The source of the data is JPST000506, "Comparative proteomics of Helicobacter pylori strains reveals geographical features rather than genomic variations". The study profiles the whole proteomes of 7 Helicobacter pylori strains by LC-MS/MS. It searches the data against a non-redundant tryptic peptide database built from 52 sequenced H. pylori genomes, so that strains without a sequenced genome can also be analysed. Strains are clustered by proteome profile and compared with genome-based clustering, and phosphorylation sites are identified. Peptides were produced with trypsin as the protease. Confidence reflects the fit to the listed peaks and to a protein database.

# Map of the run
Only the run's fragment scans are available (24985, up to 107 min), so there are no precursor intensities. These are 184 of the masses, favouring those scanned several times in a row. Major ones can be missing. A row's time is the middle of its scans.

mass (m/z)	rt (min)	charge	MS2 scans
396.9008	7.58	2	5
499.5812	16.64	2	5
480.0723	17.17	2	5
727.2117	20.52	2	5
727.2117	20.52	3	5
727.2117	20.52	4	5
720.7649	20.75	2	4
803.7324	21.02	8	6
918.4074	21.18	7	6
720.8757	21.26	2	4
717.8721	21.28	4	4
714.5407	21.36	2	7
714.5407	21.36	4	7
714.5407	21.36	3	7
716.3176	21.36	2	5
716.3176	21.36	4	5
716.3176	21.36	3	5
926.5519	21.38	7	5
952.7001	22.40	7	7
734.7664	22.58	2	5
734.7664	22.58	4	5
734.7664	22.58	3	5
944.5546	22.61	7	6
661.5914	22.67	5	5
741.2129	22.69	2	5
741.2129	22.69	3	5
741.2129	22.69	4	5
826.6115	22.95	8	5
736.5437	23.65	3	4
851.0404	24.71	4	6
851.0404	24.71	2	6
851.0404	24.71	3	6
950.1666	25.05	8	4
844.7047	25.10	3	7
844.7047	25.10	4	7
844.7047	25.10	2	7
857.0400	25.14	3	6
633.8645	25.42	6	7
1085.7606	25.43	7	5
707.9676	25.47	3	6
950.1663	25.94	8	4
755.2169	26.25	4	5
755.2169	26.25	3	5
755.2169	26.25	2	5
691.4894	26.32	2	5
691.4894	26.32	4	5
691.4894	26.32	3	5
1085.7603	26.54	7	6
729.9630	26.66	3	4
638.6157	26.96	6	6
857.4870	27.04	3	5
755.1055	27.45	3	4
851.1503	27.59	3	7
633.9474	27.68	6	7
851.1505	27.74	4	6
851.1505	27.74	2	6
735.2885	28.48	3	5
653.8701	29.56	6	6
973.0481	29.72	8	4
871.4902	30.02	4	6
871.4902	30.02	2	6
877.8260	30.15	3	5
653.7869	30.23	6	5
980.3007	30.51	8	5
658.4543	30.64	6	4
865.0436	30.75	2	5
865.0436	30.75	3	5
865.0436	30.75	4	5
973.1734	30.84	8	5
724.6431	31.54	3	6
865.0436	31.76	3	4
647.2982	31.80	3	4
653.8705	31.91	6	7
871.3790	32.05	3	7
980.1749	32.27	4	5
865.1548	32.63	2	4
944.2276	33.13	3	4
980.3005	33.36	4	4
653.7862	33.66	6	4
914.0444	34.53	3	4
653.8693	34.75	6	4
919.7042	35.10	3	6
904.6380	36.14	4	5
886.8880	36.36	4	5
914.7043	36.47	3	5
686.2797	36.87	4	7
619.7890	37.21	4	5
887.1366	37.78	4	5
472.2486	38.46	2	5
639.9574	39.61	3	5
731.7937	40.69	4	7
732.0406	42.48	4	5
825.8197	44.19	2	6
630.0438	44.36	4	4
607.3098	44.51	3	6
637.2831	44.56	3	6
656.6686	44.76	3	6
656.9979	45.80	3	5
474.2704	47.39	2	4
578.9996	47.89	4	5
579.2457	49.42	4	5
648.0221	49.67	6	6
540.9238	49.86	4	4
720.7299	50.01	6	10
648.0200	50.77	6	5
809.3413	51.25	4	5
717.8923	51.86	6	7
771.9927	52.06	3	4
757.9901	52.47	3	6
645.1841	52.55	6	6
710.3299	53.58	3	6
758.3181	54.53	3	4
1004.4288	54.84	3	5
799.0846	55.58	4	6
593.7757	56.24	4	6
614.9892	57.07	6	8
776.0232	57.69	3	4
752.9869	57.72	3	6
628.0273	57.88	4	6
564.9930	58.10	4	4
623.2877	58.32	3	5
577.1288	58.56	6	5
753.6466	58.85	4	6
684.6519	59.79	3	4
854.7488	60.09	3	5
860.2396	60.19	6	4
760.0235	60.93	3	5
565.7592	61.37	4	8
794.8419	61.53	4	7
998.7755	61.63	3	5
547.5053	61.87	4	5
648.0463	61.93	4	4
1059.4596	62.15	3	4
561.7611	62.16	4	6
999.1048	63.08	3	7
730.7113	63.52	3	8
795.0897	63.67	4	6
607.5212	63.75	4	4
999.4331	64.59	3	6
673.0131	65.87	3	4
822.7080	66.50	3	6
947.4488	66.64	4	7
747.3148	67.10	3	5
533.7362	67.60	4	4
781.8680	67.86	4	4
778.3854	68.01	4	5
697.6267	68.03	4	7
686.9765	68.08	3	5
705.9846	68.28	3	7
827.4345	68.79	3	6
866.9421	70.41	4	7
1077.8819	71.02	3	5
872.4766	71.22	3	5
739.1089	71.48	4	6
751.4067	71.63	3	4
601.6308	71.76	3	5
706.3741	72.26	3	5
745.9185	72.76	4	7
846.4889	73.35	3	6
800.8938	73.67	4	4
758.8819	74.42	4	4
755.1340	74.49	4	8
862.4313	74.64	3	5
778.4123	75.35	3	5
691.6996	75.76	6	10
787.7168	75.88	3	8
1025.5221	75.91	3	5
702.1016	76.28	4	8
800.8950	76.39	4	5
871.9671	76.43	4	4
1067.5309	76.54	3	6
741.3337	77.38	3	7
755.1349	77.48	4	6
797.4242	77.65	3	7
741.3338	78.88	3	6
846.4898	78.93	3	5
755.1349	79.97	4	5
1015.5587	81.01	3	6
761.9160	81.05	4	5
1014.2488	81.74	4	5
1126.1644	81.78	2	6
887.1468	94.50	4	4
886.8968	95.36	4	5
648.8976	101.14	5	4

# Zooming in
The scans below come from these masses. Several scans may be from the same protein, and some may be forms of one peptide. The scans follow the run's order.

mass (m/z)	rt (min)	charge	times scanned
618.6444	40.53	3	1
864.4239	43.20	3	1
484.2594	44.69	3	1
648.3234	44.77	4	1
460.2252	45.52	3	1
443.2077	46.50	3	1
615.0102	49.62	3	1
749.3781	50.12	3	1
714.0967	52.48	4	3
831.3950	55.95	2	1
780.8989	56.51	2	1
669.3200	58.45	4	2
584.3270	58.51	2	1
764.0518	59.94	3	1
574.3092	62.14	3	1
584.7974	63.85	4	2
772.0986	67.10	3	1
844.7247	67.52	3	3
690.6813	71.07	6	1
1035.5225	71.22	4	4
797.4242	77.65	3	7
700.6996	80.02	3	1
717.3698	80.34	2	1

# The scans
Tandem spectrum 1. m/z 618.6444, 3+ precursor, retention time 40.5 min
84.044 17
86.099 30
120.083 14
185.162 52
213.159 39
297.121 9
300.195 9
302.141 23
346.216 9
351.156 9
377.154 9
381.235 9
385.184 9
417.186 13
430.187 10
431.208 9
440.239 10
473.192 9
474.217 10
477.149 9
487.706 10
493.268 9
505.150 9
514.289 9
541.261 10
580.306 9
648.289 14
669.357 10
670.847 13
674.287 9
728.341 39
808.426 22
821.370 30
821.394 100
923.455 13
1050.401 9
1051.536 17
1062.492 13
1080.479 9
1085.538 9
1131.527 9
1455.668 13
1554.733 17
Matches:
1. VISVDSSDKDDLSFAQK | 0.99
Peak identities:
* 493.27 = y4
* 580.31 = y5
* 808.43 = y7
* 923.46 = y8
* 1051.54 = y9
* 1455.67 = y13
* 728.34 = y13^2+
* 1554.73 = y14
* 821.39 = y15^2+
* 213.16 = b2
* 300.20 = b3
* 514.29 = b5
* 185.16 = a2
* 84.04 = imm. Q-17
* 86.10 = imm. L/I
* 120.08 = imm. F

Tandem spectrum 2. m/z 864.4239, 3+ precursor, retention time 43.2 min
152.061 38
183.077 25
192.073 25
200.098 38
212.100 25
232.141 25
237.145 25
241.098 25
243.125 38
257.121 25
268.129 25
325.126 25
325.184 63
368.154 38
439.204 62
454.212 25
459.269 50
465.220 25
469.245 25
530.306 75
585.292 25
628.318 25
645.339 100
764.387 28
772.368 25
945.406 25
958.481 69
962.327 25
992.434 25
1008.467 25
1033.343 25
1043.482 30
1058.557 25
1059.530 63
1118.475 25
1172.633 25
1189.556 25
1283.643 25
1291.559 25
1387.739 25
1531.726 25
Matches:
1. NPISGSAFNSATGSQLTNQAN(deam)AVQGR | 0.85
Peak identities:
* 232.14 = y2
* 459.27 = y4
* 530.31 = y5
* 645.34 = y6
* 958.48 = y9
* 1059.53 = y10
* 212.10 = b2
* 325.18 = b3
* 469.25 = b5
* 1283.64 = y12-17
* 764.39 = y15-18^2+

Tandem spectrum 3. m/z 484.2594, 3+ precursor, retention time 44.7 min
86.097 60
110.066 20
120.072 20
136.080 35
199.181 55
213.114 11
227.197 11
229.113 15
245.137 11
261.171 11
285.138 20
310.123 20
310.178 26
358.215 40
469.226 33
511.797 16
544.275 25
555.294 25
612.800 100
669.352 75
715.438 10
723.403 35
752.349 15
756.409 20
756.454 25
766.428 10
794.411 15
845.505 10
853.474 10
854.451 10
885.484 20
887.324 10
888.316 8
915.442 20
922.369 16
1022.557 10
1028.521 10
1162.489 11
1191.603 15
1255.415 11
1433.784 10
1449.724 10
Matches:
1. ILDSHELVAYYK | 0.98
Peak identities:
* 310.18 = y2
* 544.28 = y4
* 885.48 = y7
* 1022.56 = y8
* 555.29 = y9^2+
* 612.80 = y10^2+
* 669.35 = y11^2+
* 199.18 = a2
* 86.10 = imm. L/I
* 136.08 = imm. Y

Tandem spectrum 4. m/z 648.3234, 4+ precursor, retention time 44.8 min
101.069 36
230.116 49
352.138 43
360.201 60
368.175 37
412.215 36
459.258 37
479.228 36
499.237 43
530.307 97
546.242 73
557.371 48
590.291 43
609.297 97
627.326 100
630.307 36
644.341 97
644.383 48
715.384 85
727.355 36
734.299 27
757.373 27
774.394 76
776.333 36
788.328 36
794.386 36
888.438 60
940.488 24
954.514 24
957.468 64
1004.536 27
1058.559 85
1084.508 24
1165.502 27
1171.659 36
Matches:
1. NPISGSAFNSATGSQLTNQANAVQGR | 0.90
Peak identities:
* 360.20 = y3
* 530.31 = y5
* 644.34 = y6
* 715.38 = y7
* 957.47 = y9
* 412.22 = b4
* 888.44 = b9
* 627.33 = y6-17
* 609.30 = b7-18

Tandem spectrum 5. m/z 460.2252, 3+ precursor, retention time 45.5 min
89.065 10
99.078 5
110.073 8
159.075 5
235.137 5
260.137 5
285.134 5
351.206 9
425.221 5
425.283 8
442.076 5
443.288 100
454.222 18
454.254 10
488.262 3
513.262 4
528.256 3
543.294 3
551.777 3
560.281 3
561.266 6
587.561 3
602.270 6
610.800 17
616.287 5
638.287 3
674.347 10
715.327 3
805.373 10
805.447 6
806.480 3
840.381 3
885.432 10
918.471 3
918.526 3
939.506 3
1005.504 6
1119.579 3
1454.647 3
Matches:
1. SATNSIMWHFGK | 0.99
Peak identities:
* 351.21 = y3
* 488.26 = y4
* 674.35 = y5
* 805.37 = y6
* 918.47 = y7
* 1005.50 = y8
* 560.28 = y9^2+
* 610.80 = y10^2+
* 159.08 = b2
* 454.22 = precursor-18^3+
* 110.07 = imm. H

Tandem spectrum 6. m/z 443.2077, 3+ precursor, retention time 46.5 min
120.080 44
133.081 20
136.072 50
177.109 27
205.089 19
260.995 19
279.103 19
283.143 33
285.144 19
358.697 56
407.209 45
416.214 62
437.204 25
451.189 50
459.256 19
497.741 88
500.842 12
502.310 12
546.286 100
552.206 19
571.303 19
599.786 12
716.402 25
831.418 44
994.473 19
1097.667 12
Matches:
1. EGFYDGLSFHR | 0.99
Peak identities:
* 546.29 = y4
* 358.70 = y6^2+
* 831.42 = y7
* 416.21 = y7^2+
* 994.47 = y8
* 497.74 = y8^2+
* 599.79 = y10^2+
* 407.21 = y7-18^2+
* 437.20 = precursor-18^3+
* 120.08 = imm. F

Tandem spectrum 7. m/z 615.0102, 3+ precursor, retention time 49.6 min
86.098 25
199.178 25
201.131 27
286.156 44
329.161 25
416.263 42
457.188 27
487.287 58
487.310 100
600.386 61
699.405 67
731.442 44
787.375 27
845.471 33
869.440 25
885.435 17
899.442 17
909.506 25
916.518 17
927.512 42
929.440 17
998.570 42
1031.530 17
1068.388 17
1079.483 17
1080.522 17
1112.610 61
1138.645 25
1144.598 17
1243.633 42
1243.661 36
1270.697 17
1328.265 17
Matches:
1. KLTQEVIDANMLAIQR | 0.99
Peak identities:
* 416.26 = y3
* 600.39 = y5
* 845.47 = y7
* 916.52 = y8
* 1031.53 = y9
* 1144.60 = y10
* 1243.66 = y11
* 699.41 = b6
* 927.51 = b8
* 998.57 = b9
* 1112.61 = b10
* 1243.63 = b11
* 286.16 = y2-17
* 909.51 = b8-18
* 86.10 = imm. L/I

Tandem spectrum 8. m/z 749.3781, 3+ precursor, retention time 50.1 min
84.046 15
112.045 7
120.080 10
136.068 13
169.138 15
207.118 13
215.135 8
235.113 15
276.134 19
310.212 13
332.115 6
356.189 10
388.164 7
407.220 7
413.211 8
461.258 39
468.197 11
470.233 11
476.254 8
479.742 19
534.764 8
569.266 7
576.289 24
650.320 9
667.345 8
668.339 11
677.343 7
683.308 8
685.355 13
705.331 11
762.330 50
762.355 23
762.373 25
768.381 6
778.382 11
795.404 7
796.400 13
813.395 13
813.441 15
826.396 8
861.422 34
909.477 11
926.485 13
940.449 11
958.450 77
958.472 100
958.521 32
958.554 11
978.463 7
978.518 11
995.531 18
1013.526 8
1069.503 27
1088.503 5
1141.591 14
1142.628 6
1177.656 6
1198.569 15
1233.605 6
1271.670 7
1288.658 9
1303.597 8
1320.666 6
Matches:
1. ITLENNQLSFQPVGEDAQSR | 0.90
Peak identities:
* 762.33 = y7
* 861.42 = y8
* 958.45 = y9
* 479.74 = y9^2+
* 1233.61 = y11
* 215.14 = b2
* 685.36 = b6
* 813.40 = b7
* 926.49 = b8
* 1013.53 = b9
* 1288.66 = b11
* 940.45 = y9-18
* 1069.50 = y10-17
* 534.76 = y10-18^2+
* 1303.60 = y12-17
* 310.21 = b3-18
* 667.35 = b6-18
* 795.40 = b7-18
* 909.48 = b8-17
* 995.53 = b9-18
* 470.23 = int(NNQL)
* 476.25 = int(QLSF)
* 120.08 = imm. F

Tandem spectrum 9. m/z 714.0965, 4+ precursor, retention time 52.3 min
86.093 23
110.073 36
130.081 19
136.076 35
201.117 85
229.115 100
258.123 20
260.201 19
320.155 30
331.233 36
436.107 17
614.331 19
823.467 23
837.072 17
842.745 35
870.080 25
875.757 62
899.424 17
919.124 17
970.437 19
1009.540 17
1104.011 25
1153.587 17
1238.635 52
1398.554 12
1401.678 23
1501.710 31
Matches:
1. VEVGYVNAHGTSTHYNDWYESIALK | 0.90
Peak identities:
* 260.20 = y2
* 331.23 = y3
* 823.47 = y7
* 1009.54 = y8
* 1238.64 = y10
* 1401.68 = y11
* 1104.01 = y19^2+
* 842.75 = y22^3+
* 875.76 = y23^3+
* 229.12 = b2
* 110.07 = imm. H
* 136.08 = imm. Y

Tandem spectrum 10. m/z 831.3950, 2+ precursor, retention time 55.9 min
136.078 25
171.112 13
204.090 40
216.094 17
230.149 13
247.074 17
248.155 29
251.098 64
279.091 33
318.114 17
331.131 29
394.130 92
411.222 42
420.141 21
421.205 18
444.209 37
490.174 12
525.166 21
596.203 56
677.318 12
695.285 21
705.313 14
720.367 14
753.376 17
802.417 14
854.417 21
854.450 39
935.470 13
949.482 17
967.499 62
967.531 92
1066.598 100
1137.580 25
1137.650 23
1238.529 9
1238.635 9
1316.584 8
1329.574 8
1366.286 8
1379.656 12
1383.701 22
Matches:
1. DYDMAVITNDIYTK | 0.99
Peak identities:
* 411.22 = y3
* 753.38 = y6
* 854.42 = y7
* 967.50 = y8
* 1066.60 = y9
* 1383.70 = y12
* 394.13 = b3
* 525.17 = b4
* 596.20 = b5
* 230.15 = y2-18
* 949.48 = y8-18
* 251.10 = a2
* 171.11 = int(AV)
* 247.07 = int(DM)
* 318.11 = int(DMA)
* 444.21 = int(ITND)
* 136.08 = imm. Y

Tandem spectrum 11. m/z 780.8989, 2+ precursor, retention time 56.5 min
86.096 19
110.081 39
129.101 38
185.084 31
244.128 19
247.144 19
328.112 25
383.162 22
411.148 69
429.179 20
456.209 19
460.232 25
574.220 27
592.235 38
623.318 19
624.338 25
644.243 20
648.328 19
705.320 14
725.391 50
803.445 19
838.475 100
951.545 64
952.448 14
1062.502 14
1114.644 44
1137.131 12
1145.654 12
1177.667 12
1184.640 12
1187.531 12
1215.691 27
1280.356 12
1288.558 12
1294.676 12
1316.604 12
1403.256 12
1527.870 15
Matches:
1. EDTTYIITSYLNK | 0.90
Peak identities:
* 624.34 = y5
* 725.39 = y6
* 838.48 = y7
* 951.55 = y8
* 1187.53 = b10
* 129.10 = y1-18
* 244.13 = y2-17
* 328.11 = b3-18
* 592.24 = b5-18
* 705.32 = b6-18
* 86.10 = imm. L/I

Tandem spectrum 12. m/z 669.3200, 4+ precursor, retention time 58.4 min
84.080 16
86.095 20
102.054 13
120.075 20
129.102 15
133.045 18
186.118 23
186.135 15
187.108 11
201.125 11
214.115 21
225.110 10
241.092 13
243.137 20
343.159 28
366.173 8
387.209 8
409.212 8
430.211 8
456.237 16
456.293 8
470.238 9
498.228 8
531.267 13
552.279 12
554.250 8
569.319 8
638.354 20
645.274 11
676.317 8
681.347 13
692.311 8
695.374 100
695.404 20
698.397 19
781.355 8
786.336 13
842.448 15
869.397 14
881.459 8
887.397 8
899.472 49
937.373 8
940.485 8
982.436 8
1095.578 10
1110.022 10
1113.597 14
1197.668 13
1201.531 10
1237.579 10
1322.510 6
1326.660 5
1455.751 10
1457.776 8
Matches:
1. NVELIELEKEEEC(cam)C(cam)GFGGTFSVK | 0.90
Peak identities:
* 638.35 = y6
* 695.37 = y7
* 842.45 = y8
* 899.47 = y9
* 1110.02 = y19^2+
* 214.12 = b2
* 343.16 = b3
* 456.24 = b4
* 569.32 = b5
* 940.49 = b8
* 1326.66 = b11
* 129.10 = y1-18
* 881.46 = y9-18
* 1201.53 = y11-18
* 681.35 = b6-17
* 187.11 = int(SV)
* 84.08 = imm. K-17
* 86.10 = imm. L/I
* 102.05 = imm. E

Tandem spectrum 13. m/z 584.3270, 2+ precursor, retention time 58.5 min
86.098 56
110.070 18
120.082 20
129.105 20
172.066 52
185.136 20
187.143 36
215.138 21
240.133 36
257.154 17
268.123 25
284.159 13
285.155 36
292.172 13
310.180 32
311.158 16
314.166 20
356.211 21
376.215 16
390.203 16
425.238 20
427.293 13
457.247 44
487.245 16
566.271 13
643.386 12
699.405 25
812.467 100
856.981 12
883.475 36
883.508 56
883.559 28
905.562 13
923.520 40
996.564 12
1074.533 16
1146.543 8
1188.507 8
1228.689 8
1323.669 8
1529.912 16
Matches:
1. GNIALELFYK | 0.98
Peak identities:
* 310.18 = y2
* 457.25 = y3
* 812.47 = y6
* 883.51 = y7
* 996.56 = y8
* 285.16 = b3
* 390.20 = int(ELF)
* 86.10 = imm. L/I
* 120.08 = imm. F

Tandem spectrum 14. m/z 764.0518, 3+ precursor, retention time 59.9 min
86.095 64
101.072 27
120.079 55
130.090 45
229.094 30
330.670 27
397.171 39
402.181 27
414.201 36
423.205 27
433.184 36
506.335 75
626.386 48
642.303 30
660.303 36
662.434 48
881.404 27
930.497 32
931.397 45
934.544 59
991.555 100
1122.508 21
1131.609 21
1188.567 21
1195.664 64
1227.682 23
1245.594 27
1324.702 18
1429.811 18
Matches:
1. QVDAVM(ox)SNSFGFGGTNGVVIFK | 0.90
Peak identities:
* 506.34 = y4
* 662.43 = y6
* 934.54 = y9
* 991.56 = y10
* 1195.66 = y12
* 414.20 = b4
* 660.30 = b6
* 1324.70 = y13-18
* 397.17 = b4-17
* 642.30 = b6-18
* 931.40 = b9-17
* 101.07 = a1
* 86.10 = imm. L/I
* 120.08 = imm. F

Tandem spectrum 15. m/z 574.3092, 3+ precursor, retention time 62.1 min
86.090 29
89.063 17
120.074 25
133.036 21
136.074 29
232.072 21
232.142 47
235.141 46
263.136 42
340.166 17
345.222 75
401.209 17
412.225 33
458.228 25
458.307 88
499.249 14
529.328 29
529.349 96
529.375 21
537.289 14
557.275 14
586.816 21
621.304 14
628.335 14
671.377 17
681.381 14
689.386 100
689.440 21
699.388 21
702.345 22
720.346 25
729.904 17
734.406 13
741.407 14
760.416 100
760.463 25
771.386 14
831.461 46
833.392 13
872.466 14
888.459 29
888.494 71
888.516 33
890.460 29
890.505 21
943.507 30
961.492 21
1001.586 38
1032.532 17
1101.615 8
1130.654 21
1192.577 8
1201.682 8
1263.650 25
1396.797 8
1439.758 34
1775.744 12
Matches:
1. VYLGSAELGAAC(cam)ALLGR | 0.99
Peak identities:
* 232.14 = y2
* 345.22 = y3
* 458.31 = y4
* 529.35 = y5
* 689.39 = y6
* 760.42 = y7
* 831.46 = y8
* 888.46 = y9
* 729.90 = y15^2+
* 263.14 = b2
* 720.35 = b7
* 890.46 = b9
* 961.49 = b10
* 1032.53 = b11
* 1192.58 = b12
* 702.35 = b7-18
* 872.47 = b9-18
* 235.14 = a2
* 232.07 = int(AC(cam))
* 136.07 = imm. Y

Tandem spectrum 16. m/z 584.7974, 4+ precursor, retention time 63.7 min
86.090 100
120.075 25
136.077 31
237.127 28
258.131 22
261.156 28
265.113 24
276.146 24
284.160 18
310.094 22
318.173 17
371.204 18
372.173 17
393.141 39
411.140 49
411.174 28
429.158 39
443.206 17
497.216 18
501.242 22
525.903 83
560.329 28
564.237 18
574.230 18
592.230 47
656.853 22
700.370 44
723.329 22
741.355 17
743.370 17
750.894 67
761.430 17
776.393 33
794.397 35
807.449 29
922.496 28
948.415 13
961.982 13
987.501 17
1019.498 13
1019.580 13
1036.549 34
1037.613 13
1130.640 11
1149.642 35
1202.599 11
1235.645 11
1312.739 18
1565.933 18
Matches:
1. EDTTYIITSYLNKEELFEK | 0.90
Peak identities:
* 794.40 = y6
* 922.50 = y7
* 1036.55 = y8
* 1149.64 = y9
* 656.85 = y10^2+
* 700.37 = y11^2+
* 750.89 = y12^2+
* 723.33 = b6
* 776.39 = y6-18
* 592.23 = b5-18
* 136.08 = imm. Y

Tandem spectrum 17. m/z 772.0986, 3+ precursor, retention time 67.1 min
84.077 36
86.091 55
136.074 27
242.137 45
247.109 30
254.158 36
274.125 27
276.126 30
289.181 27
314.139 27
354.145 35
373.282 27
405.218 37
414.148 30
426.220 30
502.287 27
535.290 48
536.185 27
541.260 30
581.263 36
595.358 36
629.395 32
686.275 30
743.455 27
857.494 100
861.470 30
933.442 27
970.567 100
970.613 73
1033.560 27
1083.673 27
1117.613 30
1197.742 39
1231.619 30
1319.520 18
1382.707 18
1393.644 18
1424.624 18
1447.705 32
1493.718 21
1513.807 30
Matches:
1. SAIQYLQGQQNILNNAANLLK | 0.90
Peak identities:
* 373.28 = y3
* 629.40 = y6
* 743.46 = y7
* 857.49 = y8
* 970.57 = y9
* 1083.67 = y10
* 861.47 = b8
* 1231.62 = b11
* 405.22 = int(IQY)
* 136.07 = imm. Y

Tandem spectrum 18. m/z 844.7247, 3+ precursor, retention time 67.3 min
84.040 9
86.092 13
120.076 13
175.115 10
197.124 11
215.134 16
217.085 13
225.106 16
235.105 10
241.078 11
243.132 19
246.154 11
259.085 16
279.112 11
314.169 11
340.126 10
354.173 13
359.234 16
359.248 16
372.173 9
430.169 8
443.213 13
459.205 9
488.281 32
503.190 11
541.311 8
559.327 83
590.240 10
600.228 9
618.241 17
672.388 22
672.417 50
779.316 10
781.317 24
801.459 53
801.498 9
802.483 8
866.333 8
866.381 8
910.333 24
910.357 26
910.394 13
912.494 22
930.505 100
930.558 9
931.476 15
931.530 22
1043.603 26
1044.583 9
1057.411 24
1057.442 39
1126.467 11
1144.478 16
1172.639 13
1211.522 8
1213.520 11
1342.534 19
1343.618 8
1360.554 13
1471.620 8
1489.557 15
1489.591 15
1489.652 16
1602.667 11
Matches:
1. MFDSHYEFSSEELEEIAEIAR | 0.99
Peak identities:
* 246.15 = y2
* 359.23 = y3
* 488.28 = y4
* 559.33 = y5
* 672.42 = y6
* 801.46 = y7
* 930.51 = y8
* 279.11 = b2
* 618.24 = b5
* 910.33 = b7
* 1057.41 = b8
* 1489.56 = b12
* 1602.67 = b13
* 866.33 = b14^2+
* 541.31 = y5-18
* 912.49 = y8-18
* 600.23 = b5-18
* 590.24 = a5
* 243.13 = int(EL)
* 314.17 = int(EIA)
* 340.13 = int(DSH)
* 443.21 = int(EEIA)
* 503.19 = int(DSHY)

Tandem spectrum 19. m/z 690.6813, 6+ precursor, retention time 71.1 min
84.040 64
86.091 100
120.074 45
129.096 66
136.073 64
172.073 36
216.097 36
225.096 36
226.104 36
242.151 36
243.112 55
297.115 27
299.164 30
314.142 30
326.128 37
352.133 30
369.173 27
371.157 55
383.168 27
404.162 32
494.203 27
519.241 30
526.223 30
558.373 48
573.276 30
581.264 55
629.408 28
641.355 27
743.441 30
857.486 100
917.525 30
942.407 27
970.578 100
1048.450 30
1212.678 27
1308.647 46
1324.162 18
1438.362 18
Compared with scan 17, the neutral mass is about 1824.77 Da heavier. Recurring here: that scan's y6, y7, y8 and y9.
Matches:
1. NGASGTSDATGQNGQTYSQSAIQYLQGQQNILNNAANLLK | 0.60
Peak identities:
* 558.37 = y5
* 629.41 = y6
* 743.44 = y7
* 857.49 = y8
* 970.58 = y9
* 172.07 = b2
* 243.11 = b3
* 1212.68 = y22-18^2+
* 225.10 = b3-18
* 136.07 = imm. Y

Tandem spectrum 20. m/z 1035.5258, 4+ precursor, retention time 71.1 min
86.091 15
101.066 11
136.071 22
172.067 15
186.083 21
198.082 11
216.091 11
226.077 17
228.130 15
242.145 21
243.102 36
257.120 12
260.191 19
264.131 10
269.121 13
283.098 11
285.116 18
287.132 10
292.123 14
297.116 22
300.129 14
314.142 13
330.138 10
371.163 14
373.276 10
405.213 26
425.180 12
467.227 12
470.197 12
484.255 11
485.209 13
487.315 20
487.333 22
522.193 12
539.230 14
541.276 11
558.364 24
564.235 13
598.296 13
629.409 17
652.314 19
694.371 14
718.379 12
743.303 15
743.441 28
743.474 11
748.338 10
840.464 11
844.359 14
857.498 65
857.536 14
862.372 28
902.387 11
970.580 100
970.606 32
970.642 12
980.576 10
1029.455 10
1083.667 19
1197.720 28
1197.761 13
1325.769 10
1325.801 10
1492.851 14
Relative to scan 17, the neutral mass is about 1824.80 Da heavier. Recurring here: scan 17's y3, y6, y7, y8, y9 and y10.
Matches:
1. NGASGTSDATGQNGQTYSQSAIQYLQGQQNILNNAANLLK | 0.90
Peak identities:
* 373.28 = y3
* 487.33 = y4
* 558.36 = y5
* 629.41 = y6
* 743.44 = y7
* 857.50 = y8
* 970.58 = y9
* 1083.67 = y10
* 1197.72 = y11
* 1325.77 = y12
* 330.14 = b4
* 862.37 = b10
* 840.46 = y8-17
* 470.20 = b6-18
* 743.30 = b9-18
* 844.36 = b10-18
* 1029.46 = b12-18
* 484.26 = int(QQNI)

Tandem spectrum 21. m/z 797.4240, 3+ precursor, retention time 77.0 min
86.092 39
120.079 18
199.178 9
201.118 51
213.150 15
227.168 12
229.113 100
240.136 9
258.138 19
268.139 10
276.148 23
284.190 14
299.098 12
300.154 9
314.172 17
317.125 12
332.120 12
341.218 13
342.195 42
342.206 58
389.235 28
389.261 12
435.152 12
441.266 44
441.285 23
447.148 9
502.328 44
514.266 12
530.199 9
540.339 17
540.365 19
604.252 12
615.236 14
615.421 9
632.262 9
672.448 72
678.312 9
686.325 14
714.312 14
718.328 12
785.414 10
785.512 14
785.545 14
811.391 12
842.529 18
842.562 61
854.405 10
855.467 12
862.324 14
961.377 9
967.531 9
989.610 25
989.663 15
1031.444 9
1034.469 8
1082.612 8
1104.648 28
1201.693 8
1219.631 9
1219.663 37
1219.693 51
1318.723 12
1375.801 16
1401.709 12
Matches:
1. DLIVVSNNC(cam)GVDDFGLGILLEK | 0.99
Peak identities:
* 389.24 = y3
* 502.33 = y4
* 785.51 = y7
* 842.53 = y8
* 989.61 = y9
* 1104.65 = y10
* 1219.66 = y11
* 1318.72 = y12
* 342.21 = b3
* 441.27 = b4
* 540.34 = b5
* 855.47 = b8
* 341.22 = int(GLGI)
* 435.15 = int(DDFG)
* 120.08 = imm. F

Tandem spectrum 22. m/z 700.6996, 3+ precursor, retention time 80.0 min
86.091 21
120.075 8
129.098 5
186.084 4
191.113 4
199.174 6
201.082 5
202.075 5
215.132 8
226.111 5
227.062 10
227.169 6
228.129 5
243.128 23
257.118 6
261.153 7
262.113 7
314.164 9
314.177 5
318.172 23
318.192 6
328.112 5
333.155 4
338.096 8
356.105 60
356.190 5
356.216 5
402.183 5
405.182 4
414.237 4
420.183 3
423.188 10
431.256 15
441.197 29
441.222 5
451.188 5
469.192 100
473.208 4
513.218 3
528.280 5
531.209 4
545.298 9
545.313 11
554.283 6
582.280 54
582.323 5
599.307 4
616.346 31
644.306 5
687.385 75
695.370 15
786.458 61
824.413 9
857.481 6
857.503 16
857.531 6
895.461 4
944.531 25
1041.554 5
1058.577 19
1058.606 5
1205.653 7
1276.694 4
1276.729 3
Matches:
1. (pyro)-QDELLLEAFNSAVAANIGNK | 0.99
Peak identities:
* 261.15 = y2
* 318.17 = y3
* 431.26 = y4
* 545.30 = y5
* 616.35 = y6
* 687.39 = y7
* 786.46 = y8
* 857.48 = y9
* 944.53 = y10
* 1058.58 = y11
* 582.32 = y17^3+
* 227.06 = b2
* 356.11 = b3
* 469.19 = b4
* 582.28 = b5
* 695.37 = b6
* 824.41 = b7
* 414.24 = y4-17
* 528.28 = y5-17
* 599.31 = y6-17
* 338.10 = b3-18
* 451.19 = b4-18
* 328.11 = a3
* 441.20 = a4
* 554.28 = a5
* 333.16 = int(AFN)
* 356.22 = int(ELL)

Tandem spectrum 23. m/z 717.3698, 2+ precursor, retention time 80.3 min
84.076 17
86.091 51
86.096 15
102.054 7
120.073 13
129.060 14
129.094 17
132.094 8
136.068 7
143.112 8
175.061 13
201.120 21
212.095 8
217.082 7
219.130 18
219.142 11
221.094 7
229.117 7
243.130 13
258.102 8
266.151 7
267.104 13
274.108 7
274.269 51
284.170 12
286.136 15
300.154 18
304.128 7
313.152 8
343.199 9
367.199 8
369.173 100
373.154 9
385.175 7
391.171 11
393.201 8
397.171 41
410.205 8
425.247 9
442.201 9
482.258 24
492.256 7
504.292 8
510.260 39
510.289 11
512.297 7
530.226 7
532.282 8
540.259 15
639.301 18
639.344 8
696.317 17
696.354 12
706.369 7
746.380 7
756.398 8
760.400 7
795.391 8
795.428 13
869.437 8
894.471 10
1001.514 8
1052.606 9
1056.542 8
Matches:
1. (pyro)-QGDIIEGVVFSSSL | 0.99
Peak identities:
* 219.13 = y2
* 393.20 = y4
* 540.26 = y5
* 639.34 = y6
* 795.43 = y8
* 397.17 = b4
* 510.26 = b5
* 639.30 = b6
* 696.32 = b7
* 795.39 = b8
* 894.47 = b9
* 201.12 = y2-18
* 300.15 = int(IEG)
* 86.10 = imm. L/I

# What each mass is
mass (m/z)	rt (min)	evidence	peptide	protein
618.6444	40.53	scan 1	VISVDSSDKDDLSFAQK	a variant or close relative of hpaA
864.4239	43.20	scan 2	NPISGSAFNSATGSQLTNQAN(deam)AVQGR	alpA
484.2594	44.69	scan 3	ILDSHELVAYYK	eno
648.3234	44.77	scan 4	NPISGSAFNSATGSQLTNQANAVQGR	alpA
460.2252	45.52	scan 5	SATNSIMWHFGK	acnB
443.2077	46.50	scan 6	EGFYDGLSFHR	Peptidyl-prolyl cis-trans isomerase (A0A221J901)
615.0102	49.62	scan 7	KLTQEVIDANMLAIQR	porC
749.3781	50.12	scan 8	ITLENNQLSFQPVGEDAQSR	rplF
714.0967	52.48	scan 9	VEVGYVNAHGTSTHYNDWYESIALK	3-oxoacyl-[acyl-carrier-protein] synthase 2 (A0ABD4B6A9)
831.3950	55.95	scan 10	DYDMAVITNDIYTK	ureG
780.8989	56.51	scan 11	EDTTYIITSYLNK	porC
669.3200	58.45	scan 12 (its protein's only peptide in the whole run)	NVELIELEKEEEC(cam)C(cam)GFGGTFSVK	(Fe-S)-binding protein (A0AB37V004) (rests on one peptide)
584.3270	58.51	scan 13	GNIALELFYK	Peptidyl-prolyl cis-trans isomerase (A0A221J901)
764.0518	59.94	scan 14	QVDAVM(ox)SNSFGFGGTNGVVIFK	3-oxoacyl-[acyl-carrier-protein] synthase 2 (A0ABD4B6A9)
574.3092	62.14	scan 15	VYLGSAELGAAC(cam)ALLGR	acnB
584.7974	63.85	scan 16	EDTTYIITSYLNKEELFEK	porC
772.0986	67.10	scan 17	SAIQYLQGQQNILNNAANLLK	alpA
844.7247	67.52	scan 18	MFDSHYEFSSEELEEIAEIAR	NAD(P)H-dependent oxidoreductase (A0AAE7P5J0)
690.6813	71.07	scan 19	NGASGTSDATGQNGQTYSQSAIQYLQGQQNILNNAANLLK (uncertain)	alpA, if the peptide is right
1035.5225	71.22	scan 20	NGASGTSDATGQNGQTYSQSAIQYLQGQQNILNNAANLLK	alpA
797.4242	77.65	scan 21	DLIVVSNNC(cam)GVDDFGLGILLEK	scoA
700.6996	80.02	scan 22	(pyro)-QDELLLEAFNSAVAANIGNK	alpA
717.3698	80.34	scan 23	(pyro)-QGDIIEGVVFSSSL	a variant or close relative of Peptidyl-prolyl cis-trans isomerase (A0A221J901)

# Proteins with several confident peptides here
- Scans 2, 4, 17, 20 and 22: 4 peptides of Adhesin (alpA, A0PAQ8). These scans cover residues 192-251 and 279-304 of its 517 residues. Scan 19 may belong here too.
- Scans 5 and 15: 2 peptides of Aconitate hydratase B (acnB, P56418). These scans cover residues 241-252 and 800-816 of its 852 residues.
- Scans 6, 13 and 23: 3 peptides of Peptidyl-prolyl cis-trans isomerase (F7218_03255, A0A221J901) or of its close relatives.
- Scans 7, 11 and 16: 3 peptides of Pyruvate ferredoxin oxidoreductase (porC, A0AB36S2Q1). These scans cover residues 89-107 and 165-180 of its 186 residues.
- Scans 9 and 14: 2 peptides of 3-oxoacyl-[acyl-carrier-protein] synthase 2 (AM496_03535, A0ABD4B6A9). These scans cover residues 296-320 and 389-410 of its 412 residues.